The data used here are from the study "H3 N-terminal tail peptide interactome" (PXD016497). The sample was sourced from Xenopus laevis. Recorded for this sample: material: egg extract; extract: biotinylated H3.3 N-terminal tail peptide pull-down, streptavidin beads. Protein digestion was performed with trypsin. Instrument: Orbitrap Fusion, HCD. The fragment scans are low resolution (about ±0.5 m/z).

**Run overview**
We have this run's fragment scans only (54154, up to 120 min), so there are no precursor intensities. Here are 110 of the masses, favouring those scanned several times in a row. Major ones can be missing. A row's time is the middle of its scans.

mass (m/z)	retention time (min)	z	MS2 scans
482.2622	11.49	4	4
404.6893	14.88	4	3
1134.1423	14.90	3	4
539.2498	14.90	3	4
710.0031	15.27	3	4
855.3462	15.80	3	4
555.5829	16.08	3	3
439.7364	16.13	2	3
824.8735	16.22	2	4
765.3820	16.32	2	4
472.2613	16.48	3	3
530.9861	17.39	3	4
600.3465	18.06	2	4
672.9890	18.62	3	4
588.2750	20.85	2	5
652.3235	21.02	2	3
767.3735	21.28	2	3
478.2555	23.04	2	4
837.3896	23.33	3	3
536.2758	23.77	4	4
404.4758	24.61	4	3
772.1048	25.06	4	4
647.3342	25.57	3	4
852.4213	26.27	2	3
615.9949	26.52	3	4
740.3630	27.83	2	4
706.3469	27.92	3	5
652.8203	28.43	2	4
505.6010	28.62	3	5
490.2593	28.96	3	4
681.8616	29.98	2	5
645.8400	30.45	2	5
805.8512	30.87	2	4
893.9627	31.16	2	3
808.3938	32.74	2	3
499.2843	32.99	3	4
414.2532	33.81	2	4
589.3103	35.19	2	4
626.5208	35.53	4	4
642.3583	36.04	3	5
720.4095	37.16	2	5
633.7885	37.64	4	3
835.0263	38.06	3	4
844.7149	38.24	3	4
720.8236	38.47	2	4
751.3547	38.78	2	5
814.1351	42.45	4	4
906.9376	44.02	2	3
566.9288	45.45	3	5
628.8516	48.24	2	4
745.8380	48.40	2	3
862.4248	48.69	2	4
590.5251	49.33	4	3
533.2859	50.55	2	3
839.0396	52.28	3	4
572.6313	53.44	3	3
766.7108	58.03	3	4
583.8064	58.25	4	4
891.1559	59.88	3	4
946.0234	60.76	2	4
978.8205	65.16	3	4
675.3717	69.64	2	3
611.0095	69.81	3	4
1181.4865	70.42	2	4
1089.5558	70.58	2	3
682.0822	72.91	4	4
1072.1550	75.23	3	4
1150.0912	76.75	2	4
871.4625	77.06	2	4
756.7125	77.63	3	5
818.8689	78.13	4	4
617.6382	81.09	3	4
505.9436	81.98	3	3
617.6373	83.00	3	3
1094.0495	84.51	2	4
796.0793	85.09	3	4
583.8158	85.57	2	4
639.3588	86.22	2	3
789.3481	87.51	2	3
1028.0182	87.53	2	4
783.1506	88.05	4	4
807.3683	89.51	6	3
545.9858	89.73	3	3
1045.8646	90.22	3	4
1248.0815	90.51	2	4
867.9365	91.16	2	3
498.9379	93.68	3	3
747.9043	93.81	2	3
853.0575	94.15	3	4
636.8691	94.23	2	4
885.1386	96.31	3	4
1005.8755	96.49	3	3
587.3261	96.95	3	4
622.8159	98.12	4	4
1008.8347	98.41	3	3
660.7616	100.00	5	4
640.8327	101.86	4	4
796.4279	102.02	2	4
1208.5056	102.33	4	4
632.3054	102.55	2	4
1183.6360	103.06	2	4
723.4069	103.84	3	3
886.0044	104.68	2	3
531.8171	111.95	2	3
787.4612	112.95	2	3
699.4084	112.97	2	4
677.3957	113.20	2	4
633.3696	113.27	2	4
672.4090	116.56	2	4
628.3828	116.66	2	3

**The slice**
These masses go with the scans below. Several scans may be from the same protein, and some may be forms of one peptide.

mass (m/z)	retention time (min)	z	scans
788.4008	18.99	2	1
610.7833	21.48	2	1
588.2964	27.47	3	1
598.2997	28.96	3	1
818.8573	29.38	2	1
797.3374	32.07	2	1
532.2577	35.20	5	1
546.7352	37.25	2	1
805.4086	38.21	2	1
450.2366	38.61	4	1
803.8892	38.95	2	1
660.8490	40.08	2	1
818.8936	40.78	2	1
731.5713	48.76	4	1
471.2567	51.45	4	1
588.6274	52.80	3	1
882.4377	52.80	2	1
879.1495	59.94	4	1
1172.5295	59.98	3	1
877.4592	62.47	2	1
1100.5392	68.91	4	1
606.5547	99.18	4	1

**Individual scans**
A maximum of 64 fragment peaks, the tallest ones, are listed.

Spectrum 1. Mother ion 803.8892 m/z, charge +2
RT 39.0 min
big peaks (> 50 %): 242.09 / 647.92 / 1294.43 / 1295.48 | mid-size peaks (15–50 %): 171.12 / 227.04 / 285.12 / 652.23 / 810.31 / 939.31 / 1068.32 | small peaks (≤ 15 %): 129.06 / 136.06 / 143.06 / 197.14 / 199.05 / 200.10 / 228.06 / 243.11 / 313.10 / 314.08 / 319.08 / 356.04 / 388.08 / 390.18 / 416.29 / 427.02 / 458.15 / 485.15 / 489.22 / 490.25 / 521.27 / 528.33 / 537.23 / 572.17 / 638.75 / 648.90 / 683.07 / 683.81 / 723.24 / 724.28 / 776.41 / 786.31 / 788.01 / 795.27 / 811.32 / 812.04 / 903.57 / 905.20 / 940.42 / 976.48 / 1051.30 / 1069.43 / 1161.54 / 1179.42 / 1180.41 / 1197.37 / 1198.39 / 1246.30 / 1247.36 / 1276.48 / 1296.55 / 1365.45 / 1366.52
Labelled peaks: y3+ +GSR at 319.08 | y4+ +A at 390.18 | y5+ +V at 489.22 | y6+ +Y at 652.23 | y7+ +A at 723.24 | y8+ +S at 810.31 | y9+ +E at 939.31 | y10+ +E at 1068.32 | y11+ +E at 1197.37 | y12+ +P at 1294.43 | y12++ at 647.92 | y13+ +A at 1365.45 | y13++ at 683.81 | b2+ +LG at 171.12 | b3+ +A at 242.09 | b4+ +A at 313.10 | y10-NH3+ at 1051.30 | y11-H2O+ at 1179.42 | y11-NH3+ at 1180.41 | y12-H2O+ at 1276.48 | y12-H2O++ at 638.75 | b6-H2O+ at 521.27 | a2+ at 143.06 | a4+ at 285.12 | immonium Y at 136.06 | y7+ M+1 at 724.28 | y8+ M+1 at 811.32 | y9+ M+1 at 940.42 | y10+ M+1 at 1069.43 | y11+ M+1 at 1198.39 | y12+ M+1 at 1295.48
Interpretation: LGAAPEEESAYVAGSR
How sure: high, 99%

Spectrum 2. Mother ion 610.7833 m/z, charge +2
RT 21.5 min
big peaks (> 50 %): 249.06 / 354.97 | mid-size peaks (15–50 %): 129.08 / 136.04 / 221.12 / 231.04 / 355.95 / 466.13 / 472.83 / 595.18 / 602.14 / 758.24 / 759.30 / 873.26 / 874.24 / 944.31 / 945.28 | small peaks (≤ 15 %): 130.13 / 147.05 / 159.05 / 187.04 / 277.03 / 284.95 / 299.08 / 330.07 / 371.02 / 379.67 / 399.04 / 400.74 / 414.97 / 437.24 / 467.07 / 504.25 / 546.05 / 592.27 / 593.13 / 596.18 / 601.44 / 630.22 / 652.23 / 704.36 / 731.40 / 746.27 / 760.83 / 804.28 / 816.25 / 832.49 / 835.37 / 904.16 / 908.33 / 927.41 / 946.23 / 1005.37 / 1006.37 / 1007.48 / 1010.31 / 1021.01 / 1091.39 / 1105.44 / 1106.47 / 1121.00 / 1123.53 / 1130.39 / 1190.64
Labelled peaks: y1+ +K at 147.05 | y3+ +YR at 466.13 | y4+ +E at 595.18 | y5+ +Y at 758.24 | y5++ at 379.67 | y6+ +D at 873.26 | y6++ at 437.24 | y7+ +A at 944.31 | y7++ at 472.83 | y8+ +F at 1091.39 | y8++ at 546.05 | b2+ +EF at 277.03 | y7-NH3+ at 927.41 | b3-H2O+ at 330.07 | a2+ at 249.06 | immonium Y at 136.04 | y4+ M+1 at 596.18 | y6+ M+1 at 874.24
Interpretation: EFADYEYRK
How sure: high, 99%

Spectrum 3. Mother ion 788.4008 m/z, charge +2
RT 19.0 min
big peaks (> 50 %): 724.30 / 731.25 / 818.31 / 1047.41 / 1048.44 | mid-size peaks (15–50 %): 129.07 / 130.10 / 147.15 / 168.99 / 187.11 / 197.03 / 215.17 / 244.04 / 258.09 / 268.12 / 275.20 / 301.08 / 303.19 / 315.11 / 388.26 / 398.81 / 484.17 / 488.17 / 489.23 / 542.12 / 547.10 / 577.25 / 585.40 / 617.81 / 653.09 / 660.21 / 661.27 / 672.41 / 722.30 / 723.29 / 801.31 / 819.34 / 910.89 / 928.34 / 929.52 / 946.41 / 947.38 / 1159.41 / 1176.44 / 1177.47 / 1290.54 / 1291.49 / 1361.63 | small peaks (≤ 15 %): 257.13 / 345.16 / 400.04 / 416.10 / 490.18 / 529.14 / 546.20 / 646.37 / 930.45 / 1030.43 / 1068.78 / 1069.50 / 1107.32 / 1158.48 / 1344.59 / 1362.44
Labelled peaks: y1+ +K at 147.15 | y2+ +Q at 275.20 | y3+ +L at 388.26 | y4+ +T at 489.23 | y6+ +GN at 660.21 | y7+ +A at 731.25 | y8+ +S at 818.31 | y9+ +Q at 946.41 | y10+ +T at 1047.41 | y11+ +E at 1176.44 | y12+ +N at 1290.54 | y13+ +A at 1361.63 | b2+ +LT at 215.17 | b5+ +ANE at 529.14 | y1-H2O+ at 129.07 | y2-H2O+ at 257.13 | y8-NH3+ at 801.31 | y9-H2O+ at 928.34 | y10-NH3+ at 1030.43 | y11-H2O+ at 1158.48 | y11-NH3+ at 1159.41 | y13-NH3+ at 1344.59 | b2-H2O+ at 197.03 | b3-H2O+ at 268.12 | b11-H2O+ at 1069.50 | a2+ at 187.11 | a3+ or y2-NH3+ at 258.09 | y6+ M+1 at 661.27 | y8+ M+1 at 819.34 | y9+ M+1 at 947.38 | y10+ M+1 at 1048.44 | y13+ M+1 at 1362.44
Interpretation: LTANETQSAGNTLQK
How sure: high, 99%

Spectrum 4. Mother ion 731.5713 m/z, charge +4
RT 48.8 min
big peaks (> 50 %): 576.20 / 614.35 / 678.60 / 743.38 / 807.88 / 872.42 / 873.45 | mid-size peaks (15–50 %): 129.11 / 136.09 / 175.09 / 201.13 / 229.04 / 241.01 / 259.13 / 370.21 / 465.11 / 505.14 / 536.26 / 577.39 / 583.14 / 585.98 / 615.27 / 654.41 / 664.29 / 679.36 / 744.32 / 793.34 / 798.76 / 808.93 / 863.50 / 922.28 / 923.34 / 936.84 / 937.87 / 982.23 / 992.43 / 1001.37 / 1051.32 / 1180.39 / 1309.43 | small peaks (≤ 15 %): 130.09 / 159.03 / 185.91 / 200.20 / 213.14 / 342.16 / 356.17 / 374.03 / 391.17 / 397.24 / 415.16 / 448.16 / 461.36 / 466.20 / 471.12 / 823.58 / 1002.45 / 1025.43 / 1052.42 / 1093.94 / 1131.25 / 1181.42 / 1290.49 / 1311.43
Labelled peaks: y1+ +R at 175.09 | y3+ +SE at 391.17 | y4+ +G at 448.16 | y5+ +G at 505.14 | y6+ +A at 576.20 | y7++ +Y at 370.21 | y10++ +QRF at 585.98 | y11++ +G at 614.35 | y12++ +E at 678.60 | y13++ +E at 743.38 | y14++ +E at 807.88 | y15++ +E at 872.42 | y16++ +E at 936.84 | y17++ +E at 1001.37 | b2+ +DL at 229.04 | b4+ +VH at 465.11 | b5+ +A at 536.26 | b6+ +Q at 664.29 | b7+ +E at 793.34 | b7++ at 397.24 | b8+ +E at 922.28 | b9+ +E at 1051.32 | b10+ +E at 1180.39 | b11+ +E at 1309.43 | y3-NH3+ at 374.03 | y9-NH3+ at 1025.43 | y15-H2O++ at 863.50 | y17-H2O++ at 992.43 | a2+ at 201.13 | immonium Y at 136.09 | y6+ M+1 at 577.39 | b8+ M+1 at 923.34 | b9+ M+1 at 1052.42 | b10+ M+1 at 1181.42
Interpretation: DLVHAQEEEEEEEEGQRFYAGGSER
How sure: high, 99%

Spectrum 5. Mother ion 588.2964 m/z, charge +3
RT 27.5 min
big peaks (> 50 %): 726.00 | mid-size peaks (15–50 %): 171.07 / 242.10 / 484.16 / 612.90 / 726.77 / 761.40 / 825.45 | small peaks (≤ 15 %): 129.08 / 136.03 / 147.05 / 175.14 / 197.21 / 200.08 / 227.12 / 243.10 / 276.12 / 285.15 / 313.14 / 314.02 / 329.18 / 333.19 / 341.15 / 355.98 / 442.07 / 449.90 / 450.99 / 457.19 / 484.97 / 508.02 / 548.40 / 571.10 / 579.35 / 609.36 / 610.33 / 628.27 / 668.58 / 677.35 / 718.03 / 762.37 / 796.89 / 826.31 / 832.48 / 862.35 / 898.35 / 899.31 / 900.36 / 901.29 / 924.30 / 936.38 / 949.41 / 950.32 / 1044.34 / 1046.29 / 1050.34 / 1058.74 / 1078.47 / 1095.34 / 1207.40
Compared with scan 1, the neutral mass is about 156.10 Da heavier. Shared peaks include scan 1's b2+ and b3+. Moved by the same mass, divided by the ion's charge: that scan's y12++ to 726.00 (y13++ here), y13++ to 761.40 (y14++ here).
Labelled peaks: y1+ +R at 175.14 | y10++ at 548.40 | y11++ +E at 612.90 | y12++ +E at 677.35 | y13++ +P at 726.00 | y14++ +A at 761.40 | y14+++ at 508.02 | y15++ +A at 796.89 | y16++ +G at 825.45 | b2+ +LG at 171.07 | b3+ +A at 242.10 | b12++ at 609.36 | y4-H2O+ at 457.19 | y6-NH3+ at 628.27 | y10-NH3+ at 1078.47 | a4+ at 285.15 | y9++ or y13+++ at 484.16 | immonium Y at 136.03
Interpretation: LGAAPEEESAYVAGSRR
How sure: high, 99%

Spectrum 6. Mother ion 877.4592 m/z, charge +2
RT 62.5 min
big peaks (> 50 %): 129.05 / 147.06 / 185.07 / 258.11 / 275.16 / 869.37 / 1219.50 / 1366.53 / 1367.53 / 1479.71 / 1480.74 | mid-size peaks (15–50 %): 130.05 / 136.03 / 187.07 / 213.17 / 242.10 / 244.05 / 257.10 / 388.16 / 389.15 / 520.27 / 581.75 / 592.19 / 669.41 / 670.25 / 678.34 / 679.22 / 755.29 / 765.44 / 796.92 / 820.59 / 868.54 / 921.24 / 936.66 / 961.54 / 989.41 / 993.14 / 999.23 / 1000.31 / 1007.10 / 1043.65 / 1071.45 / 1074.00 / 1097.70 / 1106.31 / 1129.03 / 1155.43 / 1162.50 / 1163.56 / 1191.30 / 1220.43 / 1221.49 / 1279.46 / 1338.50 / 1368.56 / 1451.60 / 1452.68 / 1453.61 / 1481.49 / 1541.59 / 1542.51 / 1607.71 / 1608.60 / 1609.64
Labelled peaks: y1+ +K at 147.06 | y2+ +Q at 275.16 | y3+ +L at 388.16 | y5+ +GF at 592.19 | y6+ +Y at 755.29 | y8+ +DE at 999.23 | y9+ +R at 1155.43 | y11++ +SI at 678.34 | y13+ +AD at 1541.59 | b2+ +IV at 213.17 | b10+ at 1162.50 | b10++ at 581.75 | b11+ +G at 1219.50 | b12+ +F at 1366.53 | b13+ +L at 1479.71 | b14+ +Q at 1607.71 | y1-H2O+ at 129.05 | y2-H2O+ at 257.10 | y2-NH3+ at 258.11 | y11-H2O++ at 669.41 | y12-NH3+ at 1453.61 | a2+ at 185.07 | p-H2O++ at 868.54 | p-NH3++ at 869.37 | immonium Y at 136.03 | y8+ M+1 at 1000.31 | b10+ M+1 at 1163.56 | b11+ M+1 at 1220.43 | b12+ M+1 at 1367.53 | b13+ M+1 at 1480.74 | y13+ M+1 at 1542.51 | b14+ M+1 at 1608.60
Interpretation: IVADSIRDEYGFLQK
How sure: high, 99%

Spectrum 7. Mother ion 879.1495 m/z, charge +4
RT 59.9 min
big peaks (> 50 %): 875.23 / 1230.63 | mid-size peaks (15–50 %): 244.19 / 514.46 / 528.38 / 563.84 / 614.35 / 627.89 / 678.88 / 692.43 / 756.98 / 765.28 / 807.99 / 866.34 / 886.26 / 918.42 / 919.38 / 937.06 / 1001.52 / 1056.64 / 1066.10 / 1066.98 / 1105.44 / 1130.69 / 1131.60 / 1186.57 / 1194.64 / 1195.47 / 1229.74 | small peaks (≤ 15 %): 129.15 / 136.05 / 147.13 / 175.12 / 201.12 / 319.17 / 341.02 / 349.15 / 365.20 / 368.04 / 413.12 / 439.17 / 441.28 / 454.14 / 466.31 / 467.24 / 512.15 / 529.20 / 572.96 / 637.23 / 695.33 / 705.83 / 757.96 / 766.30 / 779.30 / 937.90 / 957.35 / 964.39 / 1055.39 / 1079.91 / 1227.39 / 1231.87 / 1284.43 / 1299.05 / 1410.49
Against scan 4, this peptide measures about 590.31 Da heavier. Recurring here: scan 4's y1+, y11++, y12++, y14++ and y17++. Shifted by that mass, divided by the ion's charge: that scan's b4+ to 1055.39 (b9+ here), b7++ to 692.43 (b12++ here).
Labelled peaks: y1+ +R at 175.12 | y11++ at 614.35 | y12++ +E at 678.88 | y14++ +EE at 807.99 | y17++ +EEE at 1001.52 | y18++ +E at 1066.10 | y19++ +E at 1130.69 | y20++ +Q at 1194.64 | y22+++ +HA at 866.34 | y28+++ at 1105.44 | b2+ +VT at 201.12 | b8+ at 918.42 | b9+ +H at 1055.39 | b9++ at 528.38 | b10++ +A at 563.84 | b11++ +Q at 627.89 | b12++ +E at 692.43 | b13++ +E at 756.98 | b18++ at 1079.91 | y8+ or b15++ at 886.26 | y16++ or y24+++ at 937.06 | immonium Y at 136.05
Interpretation: VTSFRDLVHAQEEEEEEEEGQRFYAGGSER
How sure: fairly high, 90%

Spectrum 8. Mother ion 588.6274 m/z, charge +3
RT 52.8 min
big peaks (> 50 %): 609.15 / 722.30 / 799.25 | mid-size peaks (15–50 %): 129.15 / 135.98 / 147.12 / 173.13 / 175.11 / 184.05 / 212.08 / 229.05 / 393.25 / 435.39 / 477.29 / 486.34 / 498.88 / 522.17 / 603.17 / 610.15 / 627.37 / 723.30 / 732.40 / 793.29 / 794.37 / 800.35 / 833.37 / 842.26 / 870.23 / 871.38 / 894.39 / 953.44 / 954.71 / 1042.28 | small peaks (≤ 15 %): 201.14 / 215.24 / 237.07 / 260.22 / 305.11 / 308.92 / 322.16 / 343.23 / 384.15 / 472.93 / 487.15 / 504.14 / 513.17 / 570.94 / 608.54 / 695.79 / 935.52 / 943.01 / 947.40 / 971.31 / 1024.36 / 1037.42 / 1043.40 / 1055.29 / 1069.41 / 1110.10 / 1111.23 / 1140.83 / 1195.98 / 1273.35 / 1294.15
Labelled peaks: y1+ +R at 175.11 | y2+ +F at 322.16 | y3+ +A at 393.25 | y4+ +E at 522.17 | y5+ +S at 609.15 | y6+ +L at 722.30 | y7+ +A at 793.29 | y8+ +T at 894.39 | b2++ +NR at 135.98 | b3+ +L at 384.15 | b4+ +E at 513.17 | b5+ +N at 627.37 | b7+ +DG at 799.25 | b8+ +A at 870.23 | b9+ +T at 971.31 | b9++ at 486.34 | b10+ +A at 1042.28 | y4-H2O+ at 504.14 | y9-H2O+ at 947.40 | b9-H2O++ at 477.29 | b10-H2O+ at 1024.36 | y2-NH3+ or y5++ at 305.11 | y5+ M+1 at 610.15 | y6+ M+1 at 723.30 | y7+ M+1 at 794.37 | b7+ M+1 at 800.35 | b8+ M+1 at 871.38 | b10+ M+1 at 1043.40
Interpretation: NRLENDGATALSEAFR
How sure: high, 99%

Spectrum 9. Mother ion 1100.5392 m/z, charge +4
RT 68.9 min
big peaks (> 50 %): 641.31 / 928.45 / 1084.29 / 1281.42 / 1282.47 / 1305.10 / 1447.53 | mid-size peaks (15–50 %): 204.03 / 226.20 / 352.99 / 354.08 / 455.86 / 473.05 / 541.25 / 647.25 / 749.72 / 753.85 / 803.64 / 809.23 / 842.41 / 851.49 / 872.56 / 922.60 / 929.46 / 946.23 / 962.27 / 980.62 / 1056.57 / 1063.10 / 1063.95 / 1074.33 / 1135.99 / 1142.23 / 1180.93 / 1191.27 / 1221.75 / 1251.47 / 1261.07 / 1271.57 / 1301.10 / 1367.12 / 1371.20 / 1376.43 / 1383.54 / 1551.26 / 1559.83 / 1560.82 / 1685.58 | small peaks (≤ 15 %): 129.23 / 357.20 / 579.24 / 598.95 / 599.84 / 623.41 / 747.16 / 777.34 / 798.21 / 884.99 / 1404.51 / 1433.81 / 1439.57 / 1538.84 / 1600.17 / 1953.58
Labelled peaks: y5+ at 647.25 | y8+ +PAL at 928.45 | y9+ +Q at 1056.57 | y11+ +PQ at 1281.42 | y11++ at 641.31 | y13++ +PQ at 753.85 | b3+ +(-17.03)-QLQ at 352.99 | b7+ at 809.23 | b23++ at 1383.54 | b23+++ at 922.60 | b24++ +Q at 1447.53 | b26++ +PQ at 1559.83 | b20++ or y31+++ at 1221.75 | y8+ M+1 at 929.46 | y11+ M+1 at 1282.47
Interpretation: (-17.03)-QLQQEQAYLMSLQHDHRPQQPPQQPQPQQPALSQQER
How sure: fairly high, 90%

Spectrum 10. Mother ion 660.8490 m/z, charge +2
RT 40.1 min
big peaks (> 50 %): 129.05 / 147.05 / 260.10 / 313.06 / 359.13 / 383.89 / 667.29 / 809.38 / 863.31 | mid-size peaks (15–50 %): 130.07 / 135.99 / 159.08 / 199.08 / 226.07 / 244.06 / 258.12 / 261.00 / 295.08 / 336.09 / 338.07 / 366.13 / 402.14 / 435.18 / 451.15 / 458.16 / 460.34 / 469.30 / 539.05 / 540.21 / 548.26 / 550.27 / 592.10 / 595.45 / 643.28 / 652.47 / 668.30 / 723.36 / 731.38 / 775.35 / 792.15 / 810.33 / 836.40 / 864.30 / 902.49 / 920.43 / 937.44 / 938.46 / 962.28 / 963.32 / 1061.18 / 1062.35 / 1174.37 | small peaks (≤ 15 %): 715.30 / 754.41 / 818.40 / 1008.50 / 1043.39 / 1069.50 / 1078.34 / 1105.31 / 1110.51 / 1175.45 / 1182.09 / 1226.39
Labelled peaks: y1+ +K at 147.05 | y2+ +L at 260.10 | y3+ +V at 359.13 | y4+ +V at 458.16 | y5+ +H at 595.45 | y7+ +DV at 809.38 | y8+ +Q at 937.44 | y8++ at 469.30 | y9+ +A at 1008.50 | y10++ +S at 548.26 | b2+ +(-17.03)-QN at 226.07 | b3+ +S at 313.06 | b8+ at 863.31 | b9+ +V at 962.28 | b11+ +VL at 1174.37 | y1-H2O+ at 129.05 | y8-NH3+ at 920.43 | y8-H2O++ at 460.34 | b3-H2O+ at 295.08 | b4-H2O+ at 366.13 | b10-H2O+ at 1043.39 | y7+ M+1 at 810.33 | y8+ M+1 at 938.46 | b9+ M+1 at 963.32 | b11+ M+1 at 1175.45
Interpretation: (-17.03)-QNSAQDVHVVLK
How sure: high, 99%

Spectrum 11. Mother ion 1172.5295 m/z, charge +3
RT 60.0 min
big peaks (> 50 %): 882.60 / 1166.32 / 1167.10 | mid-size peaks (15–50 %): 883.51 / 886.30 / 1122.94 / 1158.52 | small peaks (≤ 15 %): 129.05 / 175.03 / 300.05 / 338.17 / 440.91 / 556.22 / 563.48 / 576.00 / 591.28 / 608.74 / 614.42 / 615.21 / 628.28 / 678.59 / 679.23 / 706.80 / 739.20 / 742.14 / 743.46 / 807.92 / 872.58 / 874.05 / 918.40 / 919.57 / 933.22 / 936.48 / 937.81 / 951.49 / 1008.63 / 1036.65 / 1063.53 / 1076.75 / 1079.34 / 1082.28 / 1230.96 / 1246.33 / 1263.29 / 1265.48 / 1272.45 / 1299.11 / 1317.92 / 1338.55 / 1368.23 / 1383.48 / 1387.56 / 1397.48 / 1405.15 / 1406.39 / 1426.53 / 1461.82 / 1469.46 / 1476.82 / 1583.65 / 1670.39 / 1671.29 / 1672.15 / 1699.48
Labelled peaks: y1+ +R at 175.03 | y7+ at 739.20 | y8+ +F at 886.30 | y11++ +GQR at 614.42 | y12++ +E at 679.23 | y13++ +E at 743.46 | y14++ +E at 807.92 | y15++ +E at 872.58 | y22++ at 1299.11 | y24++ +LV at 1405.15 | y27+++ +FRD at 1076.75 | b5+ at 591.28 | b8+ +DLV at 918.40 | y12-H2O+ at 1338.55 | p-H2O+++ at 1166.32
Interpretation: VTSFRDLVHAQ(+0.98)EEEEEEEEGQRFYAGGSER at M+1
How sure: low, 60%
Competing matches: VTSFRDLVHAQEEEEEEEEGQRFYAGGSER at M+2, very low, 20%; VTSFRDLVHAQEEEEEEEEGQ(+0.98)RFYAGGSER at M+1, very low, 10%
Deamidation and a 13C precursor both add about 1 Da.

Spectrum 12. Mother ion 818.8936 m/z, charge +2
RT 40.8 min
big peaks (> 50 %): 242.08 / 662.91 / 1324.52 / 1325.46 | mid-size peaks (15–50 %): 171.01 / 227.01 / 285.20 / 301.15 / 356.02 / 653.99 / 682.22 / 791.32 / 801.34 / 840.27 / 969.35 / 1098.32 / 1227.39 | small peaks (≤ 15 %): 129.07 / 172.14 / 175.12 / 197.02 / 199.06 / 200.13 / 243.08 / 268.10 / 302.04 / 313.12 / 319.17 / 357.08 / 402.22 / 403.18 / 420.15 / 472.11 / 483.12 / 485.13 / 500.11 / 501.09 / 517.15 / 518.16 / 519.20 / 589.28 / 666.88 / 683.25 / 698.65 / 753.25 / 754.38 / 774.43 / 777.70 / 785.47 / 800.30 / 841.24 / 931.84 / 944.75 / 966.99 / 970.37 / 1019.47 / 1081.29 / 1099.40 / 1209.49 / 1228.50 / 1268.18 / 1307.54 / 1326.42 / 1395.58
Labelled peaks: y1+ +R at 175.12 | y3+ +GS at 319.17 | y4+ +T at 420.15 | y5+ +V at 519.20 | y6+ +Y at 682.22 | y7+ +A at 753.25 | y8+ +S at 840.27 | y9+ +E at 969.35 | y9++ at 485.13 | y10+ +E at 1098.32 | y11+ +E at 1227.39 | y12+ +P at 1324.52 | y12++ at 662.91 | y13+ +A at 1395.58 | b2+ +LG at 171.01 | b3+ +A at 242.08 | b4+ +A at 313.12 | y3-H2O+ at 301.15 | y4-H2O+ at 402.22 | y4-NH3+ at 403.18 | y10-NH3+ at 1081.29 | y11-H2O+ at 1209.49 | y12-NH3+ at 1307.54 | y6+ M+1 at 683.25 | y7+ M+1 at 754.38 | y8+ M+1 at 841.24 | y9+ M+1 at 970.37 | y10+ M+1 at 1099.40 | y11+ M+1 at 1228.50 | y12+ M+1 at 1325.46
Interpretation: LGAAPEEESAYVTGSR
How sure: high, 99%

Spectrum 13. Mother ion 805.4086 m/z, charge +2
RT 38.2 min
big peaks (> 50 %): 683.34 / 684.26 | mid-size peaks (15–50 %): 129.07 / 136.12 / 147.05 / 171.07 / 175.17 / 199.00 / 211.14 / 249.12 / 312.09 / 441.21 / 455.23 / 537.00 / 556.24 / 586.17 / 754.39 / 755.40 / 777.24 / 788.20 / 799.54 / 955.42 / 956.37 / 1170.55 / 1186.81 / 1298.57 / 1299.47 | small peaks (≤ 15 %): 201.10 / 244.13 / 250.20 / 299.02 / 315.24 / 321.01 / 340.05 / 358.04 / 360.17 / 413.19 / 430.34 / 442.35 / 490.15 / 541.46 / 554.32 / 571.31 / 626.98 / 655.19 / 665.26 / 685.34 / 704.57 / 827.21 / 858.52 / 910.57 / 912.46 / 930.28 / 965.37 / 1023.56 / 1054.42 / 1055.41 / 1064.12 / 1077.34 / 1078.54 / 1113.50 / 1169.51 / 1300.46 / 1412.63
Labelled peaks: y1+ +K at 147.05 | y4+ +GGV at 360.17 | y6+ +PE at 586.17 | y7+ +P at 683.34 | y8+ +A at 754.39 | y10+ +NS at 955.42 | y11+ +V at 1054.42 | y12+ +D at 1169.51 | y13+ +E at 1298.57 | b2+ +TP at 199.00 | b3+ +I at 312.09 | b4+ +E at 441.21 | b5+ +D at 556.24 | b6+ +V at 655.19 | y1-H2O+ at 129.07 | y7-H2O+ at 665.26 | a2+ at 171.07 | a4+ at 413.19 | y10+ M+1 at 956.37
Interpretation: TPIEDVNSAPPEGGVK
How sure: high, 99%

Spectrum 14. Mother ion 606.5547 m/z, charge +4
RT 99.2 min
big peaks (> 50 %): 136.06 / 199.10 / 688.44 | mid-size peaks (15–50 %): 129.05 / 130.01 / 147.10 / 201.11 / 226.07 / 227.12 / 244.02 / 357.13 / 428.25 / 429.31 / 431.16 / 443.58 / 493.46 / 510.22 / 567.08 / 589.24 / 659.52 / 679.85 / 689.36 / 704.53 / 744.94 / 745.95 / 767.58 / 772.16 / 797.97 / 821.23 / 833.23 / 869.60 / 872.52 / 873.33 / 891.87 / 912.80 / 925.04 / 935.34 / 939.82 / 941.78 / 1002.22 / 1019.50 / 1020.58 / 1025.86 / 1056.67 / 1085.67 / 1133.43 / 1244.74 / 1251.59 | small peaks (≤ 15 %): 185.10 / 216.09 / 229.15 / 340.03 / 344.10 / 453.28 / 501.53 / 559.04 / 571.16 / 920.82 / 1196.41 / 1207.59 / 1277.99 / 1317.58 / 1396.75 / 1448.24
Labelled peaks: y1+ +K at 147.10 | y5+ at 589.24 | y6+ +D at 704.53 | y7+ +E at 833.23 | y8+ +W at 1019.50 | y8++ at 510.22 | y11++ +NEL at 688.44 | y12++ +L at 744.94 | y15++ +DDY at 941.78 | b2+ +LL at 227.12 | b4+ +SD at 429.31 | b7+ +LDD at 772.16 | b8+ +Y at 935.34 | y1-H2O+ at 129.05 | a2+ at 199.10 | immonium Y at 136.06
Interpretation: LLSDLDDYLNELWEDKEGKK
How sure: high, 99%

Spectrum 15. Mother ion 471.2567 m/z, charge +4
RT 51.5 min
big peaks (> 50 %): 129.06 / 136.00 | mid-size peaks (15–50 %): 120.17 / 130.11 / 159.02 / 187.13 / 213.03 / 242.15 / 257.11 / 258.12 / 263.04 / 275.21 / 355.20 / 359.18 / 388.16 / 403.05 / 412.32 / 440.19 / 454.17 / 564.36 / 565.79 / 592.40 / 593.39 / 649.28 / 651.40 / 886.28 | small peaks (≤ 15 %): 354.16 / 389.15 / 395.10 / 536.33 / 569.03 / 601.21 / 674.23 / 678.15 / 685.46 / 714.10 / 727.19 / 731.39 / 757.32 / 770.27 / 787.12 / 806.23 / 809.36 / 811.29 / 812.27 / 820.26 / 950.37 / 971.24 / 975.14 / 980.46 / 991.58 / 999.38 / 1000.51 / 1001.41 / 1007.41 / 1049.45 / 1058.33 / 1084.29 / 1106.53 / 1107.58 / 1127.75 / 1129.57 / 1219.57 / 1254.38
Compared with scan 6, the neutral mass is about 128.09 Da heavier. Recurring here: scan 6's y2+, y3+, y5+ and y8+.
Labelled peaks: y2+ +QK at 275.21 | y3+ +L at 388.16 | y5+ +GF at 592.40 | y8+ +DEY at 999.38 | b2+ +KI at 242.15 | b4+ +VA at 412.32 | b10+ at 1127.75 | b10++ at 564.36 | b12++ +YG at 674.23 | y1-H2O+ at 129.06 | y2-H2O+ at 257.11 | y2-NH3+ at 258.12 | immonium F at 120.17 | immonium Y at 136.00
Interpretation: KIVADSIRDEYGFLQK
How sure: high, 99%

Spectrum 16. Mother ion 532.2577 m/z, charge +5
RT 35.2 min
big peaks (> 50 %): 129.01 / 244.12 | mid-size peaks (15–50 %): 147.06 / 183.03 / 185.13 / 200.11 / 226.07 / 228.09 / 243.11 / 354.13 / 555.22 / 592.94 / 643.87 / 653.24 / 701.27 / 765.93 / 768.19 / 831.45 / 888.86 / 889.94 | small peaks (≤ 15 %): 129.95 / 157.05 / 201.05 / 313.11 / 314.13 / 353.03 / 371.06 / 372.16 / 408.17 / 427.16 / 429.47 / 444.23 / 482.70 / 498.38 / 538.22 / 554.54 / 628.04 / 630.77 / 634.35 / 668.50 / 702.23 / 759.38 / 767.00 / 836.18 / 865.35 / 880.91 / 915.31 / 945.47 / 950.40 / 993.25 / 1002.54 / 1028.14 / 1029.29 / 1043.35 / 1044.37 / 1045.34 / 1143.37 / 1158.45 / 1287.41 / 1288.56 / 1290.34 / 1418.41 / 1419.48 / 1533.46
Labelled peaks: y1+ +K at 147.06 | y2+ +P at 244.12 | y3+ +K at 372.16 | y5+ +YV at 634.35 | y10++ at 643.87 | y11++ +D at 701.27 | y12++ +E at 765.93 | y13++ +M at 831.45 | y14++ +D at 888.86 | y14+++ at 592.94 | y15++ +L at 945.47 | y15+++ at 630.77 | y16++ +N at 1002.54 | b2+ +LA at 185.13 | b3+ +Q at 313.11 | b5+ +GG at 427.16 | b6+ +Q at 555.22 | b20++ at 1143.37 | y1-H2O+ at 129.01 | y2-H2O+ at 226.07 | y3-H2O+ at 354.13 | b6-NH3+ at 538.22 | a2+ at 157.05
Interpretation: LAQGGQVNLDMEDHRDEDYVKPK
How sure: high, 99%

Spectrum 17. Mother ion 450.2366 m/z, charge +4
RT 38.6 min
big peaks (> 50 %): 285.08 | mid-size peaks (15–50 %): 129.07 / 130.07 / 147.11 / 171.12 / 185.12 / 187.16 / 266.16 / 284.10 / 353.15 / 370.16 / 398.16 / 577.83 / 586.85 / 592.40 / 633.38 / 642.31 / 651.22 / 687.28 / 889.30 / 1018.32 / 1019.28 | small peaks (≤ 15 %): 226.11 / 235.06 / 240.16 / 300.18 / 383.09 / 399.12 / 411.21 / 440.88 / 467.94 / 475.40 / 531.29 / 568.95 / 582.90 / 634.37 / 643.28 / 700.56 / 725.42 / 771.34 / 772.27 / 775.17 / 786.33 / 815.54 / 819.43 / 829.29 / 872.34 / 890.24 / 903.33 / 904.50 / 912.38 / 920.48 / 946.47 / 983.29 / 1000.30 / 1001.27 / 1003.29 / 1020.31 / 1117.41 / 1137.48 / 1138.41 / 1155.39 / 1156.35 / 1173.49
Labelled peaks: y1+ +K at 147.11 | y2+ +H at 284.10 | y3+ +D at 399.12 | y6+ +RIF at 815.54 | y9++ +NNE at 586.85 | y10++ +E at 651.22 | b2+ +LG at 171.12 | b3+ +N at 285.08 | b4+ +L at 398.16 | b9+ at 983.29 | y1-H2O+ at 129.07 | y2-H2O+ at 266.16 | y9-H2O++ at 577.83 | y10-H2O++ or y5-NH3+ at 642.31
Interpretation: LGNLVENNERIFDHK
How sure: high, 99%

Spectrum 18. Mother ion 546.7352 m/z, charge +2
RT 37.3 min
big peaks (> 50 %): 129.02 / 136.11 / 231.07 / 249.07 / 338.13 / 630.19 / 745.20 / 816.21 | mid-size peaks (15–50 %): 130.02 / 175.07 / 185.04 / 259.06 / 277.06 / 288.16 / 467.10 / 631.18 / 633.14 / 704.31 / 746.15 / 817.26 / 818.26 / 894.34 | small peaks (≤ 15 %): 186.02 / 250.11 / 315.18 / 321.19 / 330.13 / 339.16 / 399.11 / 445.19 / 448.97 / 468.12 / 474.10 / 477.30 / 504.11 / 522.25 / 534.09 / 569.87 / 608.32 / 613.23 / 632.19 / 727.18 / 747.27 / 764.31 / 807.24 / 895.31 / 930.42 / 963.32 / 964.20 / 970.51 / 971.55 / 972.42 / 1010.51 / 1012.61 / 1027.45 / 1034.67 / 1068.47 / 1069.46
Compared with scan 2, this peptide measures about 128.10 Da lighter. The peaks in common include that scan's b2+. Shifted by that mass: scan 2's y3+ to 338.13 (y2+ here), y4+ to 467.10 (y3+ here), y5+ to 630.19 (y4+ here), y6+ to 745.20 (y5+ here), y7+ to 816.21 (y6+ here).
Labelled peaks: y1+ +R at 175.07 | y2+ +Y at 338.13 | y3+ +E at 467.10 | y4+ +Y at 630.19 | y5+ +D at 745.20 | y6+ +A at 816.21 | y7+ +F at 963.32 | b2+ +EF at 277.06 | y4-NH3+ at 613.23 | b2-H2O+ at 259.06 | b3-H2O+ at 330.13 | a2+ at 249.07 | y5-H2O+ or a6+ at 727.18 | immonium Y at 136.11 | y3+ M+1 at 468.12 | y4+ M+1 at 631.18 | y5+ M+1 at 746.15 | y6+ M+1 at 817.26 | y7+ M+1 at 964.20
Interpretation: EFADYEYR
How sure: high, 99%

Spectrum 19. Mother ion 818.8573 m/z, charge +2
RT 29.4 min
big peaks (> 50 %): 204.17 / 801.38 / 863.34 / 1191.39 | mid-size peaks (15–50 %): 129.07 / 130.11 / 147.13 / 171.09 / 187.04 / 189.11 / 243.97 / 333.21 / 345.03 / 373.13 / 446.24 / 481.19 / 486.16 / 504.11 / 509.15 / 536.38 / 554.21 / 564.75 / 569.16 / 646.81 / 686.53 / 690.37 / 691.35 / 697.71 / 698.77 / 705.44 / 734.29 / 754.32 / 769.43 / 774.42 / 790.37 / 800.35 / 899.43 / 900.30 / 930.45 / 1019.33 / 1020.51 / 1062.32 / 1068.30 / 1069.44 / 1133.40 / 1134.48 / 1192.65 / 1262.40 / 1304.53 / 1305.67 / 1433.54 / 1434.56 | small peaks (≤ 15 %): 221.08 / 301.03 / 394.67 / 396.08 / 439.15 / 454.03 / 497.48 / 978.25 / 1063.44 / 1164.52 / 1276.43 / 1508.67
Labelled peaks: y1+ +K at 147.13 | y2+ +G at 204.17 | y6+ at 734.29 | y7+ +E at 863.34 | y9+ +GV at 1019.33 | y10+ +N at 1133.40 | y11+ +E at 1262.40 | b2+ +TS at 189.11 | b5+ +ADE at 504.11 | b8+ +NGV at 774.42 | b13+ at 1433.54 | y1-H2O+ at 129.07 | y2-NH3+ at 187.04 | y3-NH3+ at 373.13 | b2-H2O+ at 171.09 | b5-H2O+ at 486.16 | y10+ M+1 at 1134.48
Interpretation: TSADENGVETNEWGK
How sure: high, 99%

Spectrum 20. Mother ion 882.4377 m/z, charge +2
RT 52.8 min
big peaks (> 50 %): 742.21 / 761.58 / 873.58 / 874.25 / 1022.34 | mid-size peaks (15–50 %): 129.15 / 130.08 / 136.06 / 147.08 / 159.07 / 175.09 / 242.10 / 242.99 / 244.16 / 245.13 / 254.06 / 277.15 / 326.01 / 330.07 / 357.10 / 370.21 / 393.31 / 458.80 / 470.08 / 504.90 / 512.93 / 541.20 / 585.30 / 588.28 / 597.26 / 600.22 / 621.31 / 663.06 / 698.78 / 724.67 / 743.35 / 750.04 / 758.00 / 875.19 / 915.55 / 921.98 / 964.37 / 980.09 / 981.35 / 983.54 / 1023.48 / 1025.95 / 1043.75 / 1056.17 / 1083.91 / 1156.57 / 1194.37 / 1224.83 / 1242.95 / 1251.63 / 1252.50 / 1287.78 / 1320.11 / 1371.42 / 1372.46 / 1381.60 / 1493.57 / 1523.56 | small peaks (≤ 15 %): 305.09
Labelled peaks: y1+ +R at 175.09 | y3+ +AF at 393.31 | y10+ at 1022.34 | y12+ +ND at 1251.63 | y14+ +LE at 1493.57 | b6+ at 742.21 | b13+ at 1371.42 | y2-NH3+ at 305.09 | b2-NH3+ at 254.06 | p-H2O++ at 873.58 | p-NH3++ at 874.25 | b6+ M+1 at 743.35 | y10+ M+1 at 1023.48
Interpretation: NRLENDGATALSEAFR
How sure: fairly high, 90%

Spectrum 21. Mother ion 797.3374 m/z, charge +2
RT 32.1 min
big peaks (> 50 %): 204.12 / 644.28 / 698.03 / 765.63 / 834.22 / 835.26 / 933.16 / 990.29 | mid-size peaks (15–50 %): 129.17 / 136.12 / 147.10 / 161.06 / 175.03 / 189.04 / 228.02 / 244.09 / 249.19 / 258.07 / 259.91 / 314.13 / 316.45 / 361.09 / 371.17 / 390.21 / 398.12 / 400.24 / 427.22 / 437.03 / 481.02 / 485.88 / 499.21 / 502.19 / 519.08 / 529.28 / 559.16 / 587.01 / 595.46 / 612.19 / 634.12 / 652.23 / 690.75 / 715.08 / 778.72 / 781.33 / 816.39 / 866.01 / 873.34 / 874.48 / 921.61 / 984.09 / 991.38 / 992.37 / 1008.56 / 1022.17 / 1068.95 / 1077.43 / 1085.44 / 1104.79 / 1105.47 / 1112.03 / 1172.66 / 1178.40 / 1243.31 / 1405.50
Labelled peaks: y1+ +K at 147.10 | y2+ +G at 204.12 | y3+ +W at 390.21 | y4+ +E at 519.08 | y5+ +D at 634.12 | y7+ +EA at 834.22 | y8+ +V at 933.16 | y9+ +G at 990.29 | y13+ at 1405.50 | b2+ +TS at 189.04 | b4+ +GD at 361.09 | b3-H2O+ at 228.02 | a2+ at 161.06 | y7+ M+1 at 835.26 | y9+ M+1 at 991.38
Interpretation: TSGDENGVEADEWGK
How sure: high, 99%

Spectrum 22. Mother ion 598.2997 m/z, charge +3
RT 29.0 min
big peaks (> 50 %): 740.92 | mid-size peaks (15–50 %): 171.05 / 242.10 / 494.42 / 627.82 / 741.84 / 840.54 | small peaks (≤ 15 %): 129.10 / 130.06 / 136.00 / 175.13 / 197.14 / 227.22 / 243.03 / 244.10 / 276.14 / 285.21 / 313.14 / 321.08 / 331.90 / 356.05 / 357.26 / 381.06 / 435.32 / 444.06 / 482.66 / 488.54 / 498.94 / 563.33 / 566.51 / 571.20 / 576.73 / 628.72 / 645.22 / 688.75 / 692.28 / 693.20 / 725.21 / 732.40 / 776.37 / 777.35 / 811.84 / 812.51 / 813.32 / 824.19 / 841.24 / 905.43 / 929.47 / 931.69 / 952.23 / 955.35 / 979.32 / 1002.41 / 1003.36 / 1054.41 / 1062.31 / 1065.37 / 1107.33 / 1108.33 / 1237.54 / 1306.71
Against scan 12, this peptide measures about 156.10 Da heavier. Shared peaks include that scan's b2+, b3+ and y1+. Moved by the same mass, divided by the ion's charge: that scan's y9++ to 563.33 (y10++ here), y12++ to 740.92 (y13++ here).
Labelled peaks: y1+ +R at 175.13 | y9++ at 498.94 | y10++ +E at 563.33 | y11++ +E at 627.82 | y12++ +E at 692.28 | y13++ +P at 740.92 | y13+++ at 494.42 | y14++ +A at 776.37 | y15++ +A at 811.84 | y16++ +G at 840.54 | b2+ +LG at 171.05 | b3+ +A at 242.10 | b10+ at 955.35 | a4+ at 285.21 | immonium Y at 136.00
Interpretation: LGAAPEEESAYVTGSRR
How sure: high, 99%

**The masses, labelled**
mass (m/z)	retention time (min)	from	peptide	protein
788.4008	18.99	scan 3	LTANETQSAGNTLQK	map4k4.S
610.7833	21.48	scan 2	EFADYEYRK	lsm14a-a
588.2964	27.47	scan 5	LGAAPEEESAYVAGSRR	a variant or close relative of nsfl1c.L
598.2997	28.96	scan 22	LGAAPEEESAYVTGSRR	nsfl1c.L
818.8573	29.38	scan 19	TSADENGVETNEWGK	a variant or close relative of Dynamin-1-like protein (A0A974HRY3)
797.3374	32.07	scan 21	TSGDENGVEADEWGK	Dynamin-1-like protein (A0A974HRY3)
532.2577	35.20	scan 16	LAQGGQVNLDMEDHRDEDYVKPK	nsfl1c.L
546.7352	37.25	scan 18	EFADYEYR	lsm14a-a
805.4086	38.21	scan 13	TPIEDVNSAPPEGGVK	prmt1-a
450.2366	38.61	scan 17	LGNLVENNERIFDHK	eif3c
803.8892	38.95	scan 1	LGAAPEEESAYVAGSR	a variant or close relative of nsfl1c.L
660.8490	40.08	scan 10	(-17.03)-QNSAQDVHVVLK	nsfl1c.L
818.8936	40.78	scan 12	LGAAPEEESAYVTGSR	nsfl1c.L
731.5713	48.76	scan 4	DLVHAQEEEEEEEEGQRFYAGGSER	nsfl1c.L
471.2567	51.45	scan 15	KIVADSIRDEYGFLQK	Dynamin-1-like protein (A0A974HRY3)
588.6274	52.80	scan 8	NRLENDGATALSEAFR	rangap1.L
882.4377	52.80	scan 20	NRLENDGATALSEAFR	rangap1.L
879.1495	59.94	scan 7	VTSFRDLVHAQEEEEEEEEGQRFYAGGSER	nsfl1c.L
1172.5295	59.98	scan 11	VTSFRDLVHAQ(+0.98)EEEEEEEEGQRFYAGGSER at M+1 (uncertain)	nsfl1c.L
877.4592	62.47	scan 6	IVADSIRDEYGFLQK	Dynamin-1-like protein (A0A974HRY3)
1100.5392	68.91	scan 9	(-17.03)-QLQQEQAYLMSLQHDHRPQQPPQQPQPQQPALSQQER	map4k4.S
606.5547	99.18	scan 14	LLSDLDDYLNELWEDKEGKK	eif3c

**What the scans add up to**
- Scans 1, 4, 5, 7, 10, 11, 12, 16 and 22: 8 peptides of NSFL1 cofactor p47 (nsfl1c.L, Q7ZYT4) or of its close relatives.
- Scans 2 and 18: 2 peptides of Protein LSM14 homolog A-A (lsm14a-a, A0A8M2). These scans cover residues 457-465 of its 471 residues.
- Scans 3 and 9: 2 peptides of non-specific serine/threonine protein kinase (map4k4.S, A0A8J0UL41). These scans cover residues 513-549 and 974-988 of its 1396 residues.
- Scans 6, 15, 19 and 21: 4 peptides of Dynamin-1-like protein (XELAEV_18016698mg, A0A974HRY3) or of its close relatives.
- Scans 14 and 17: 2 peptides of Eukaryotic translation initiation factor 3 subunit C (eif3c, Q4QR58). These scans cover residues 109-128 and 865-879 of its 926 residues.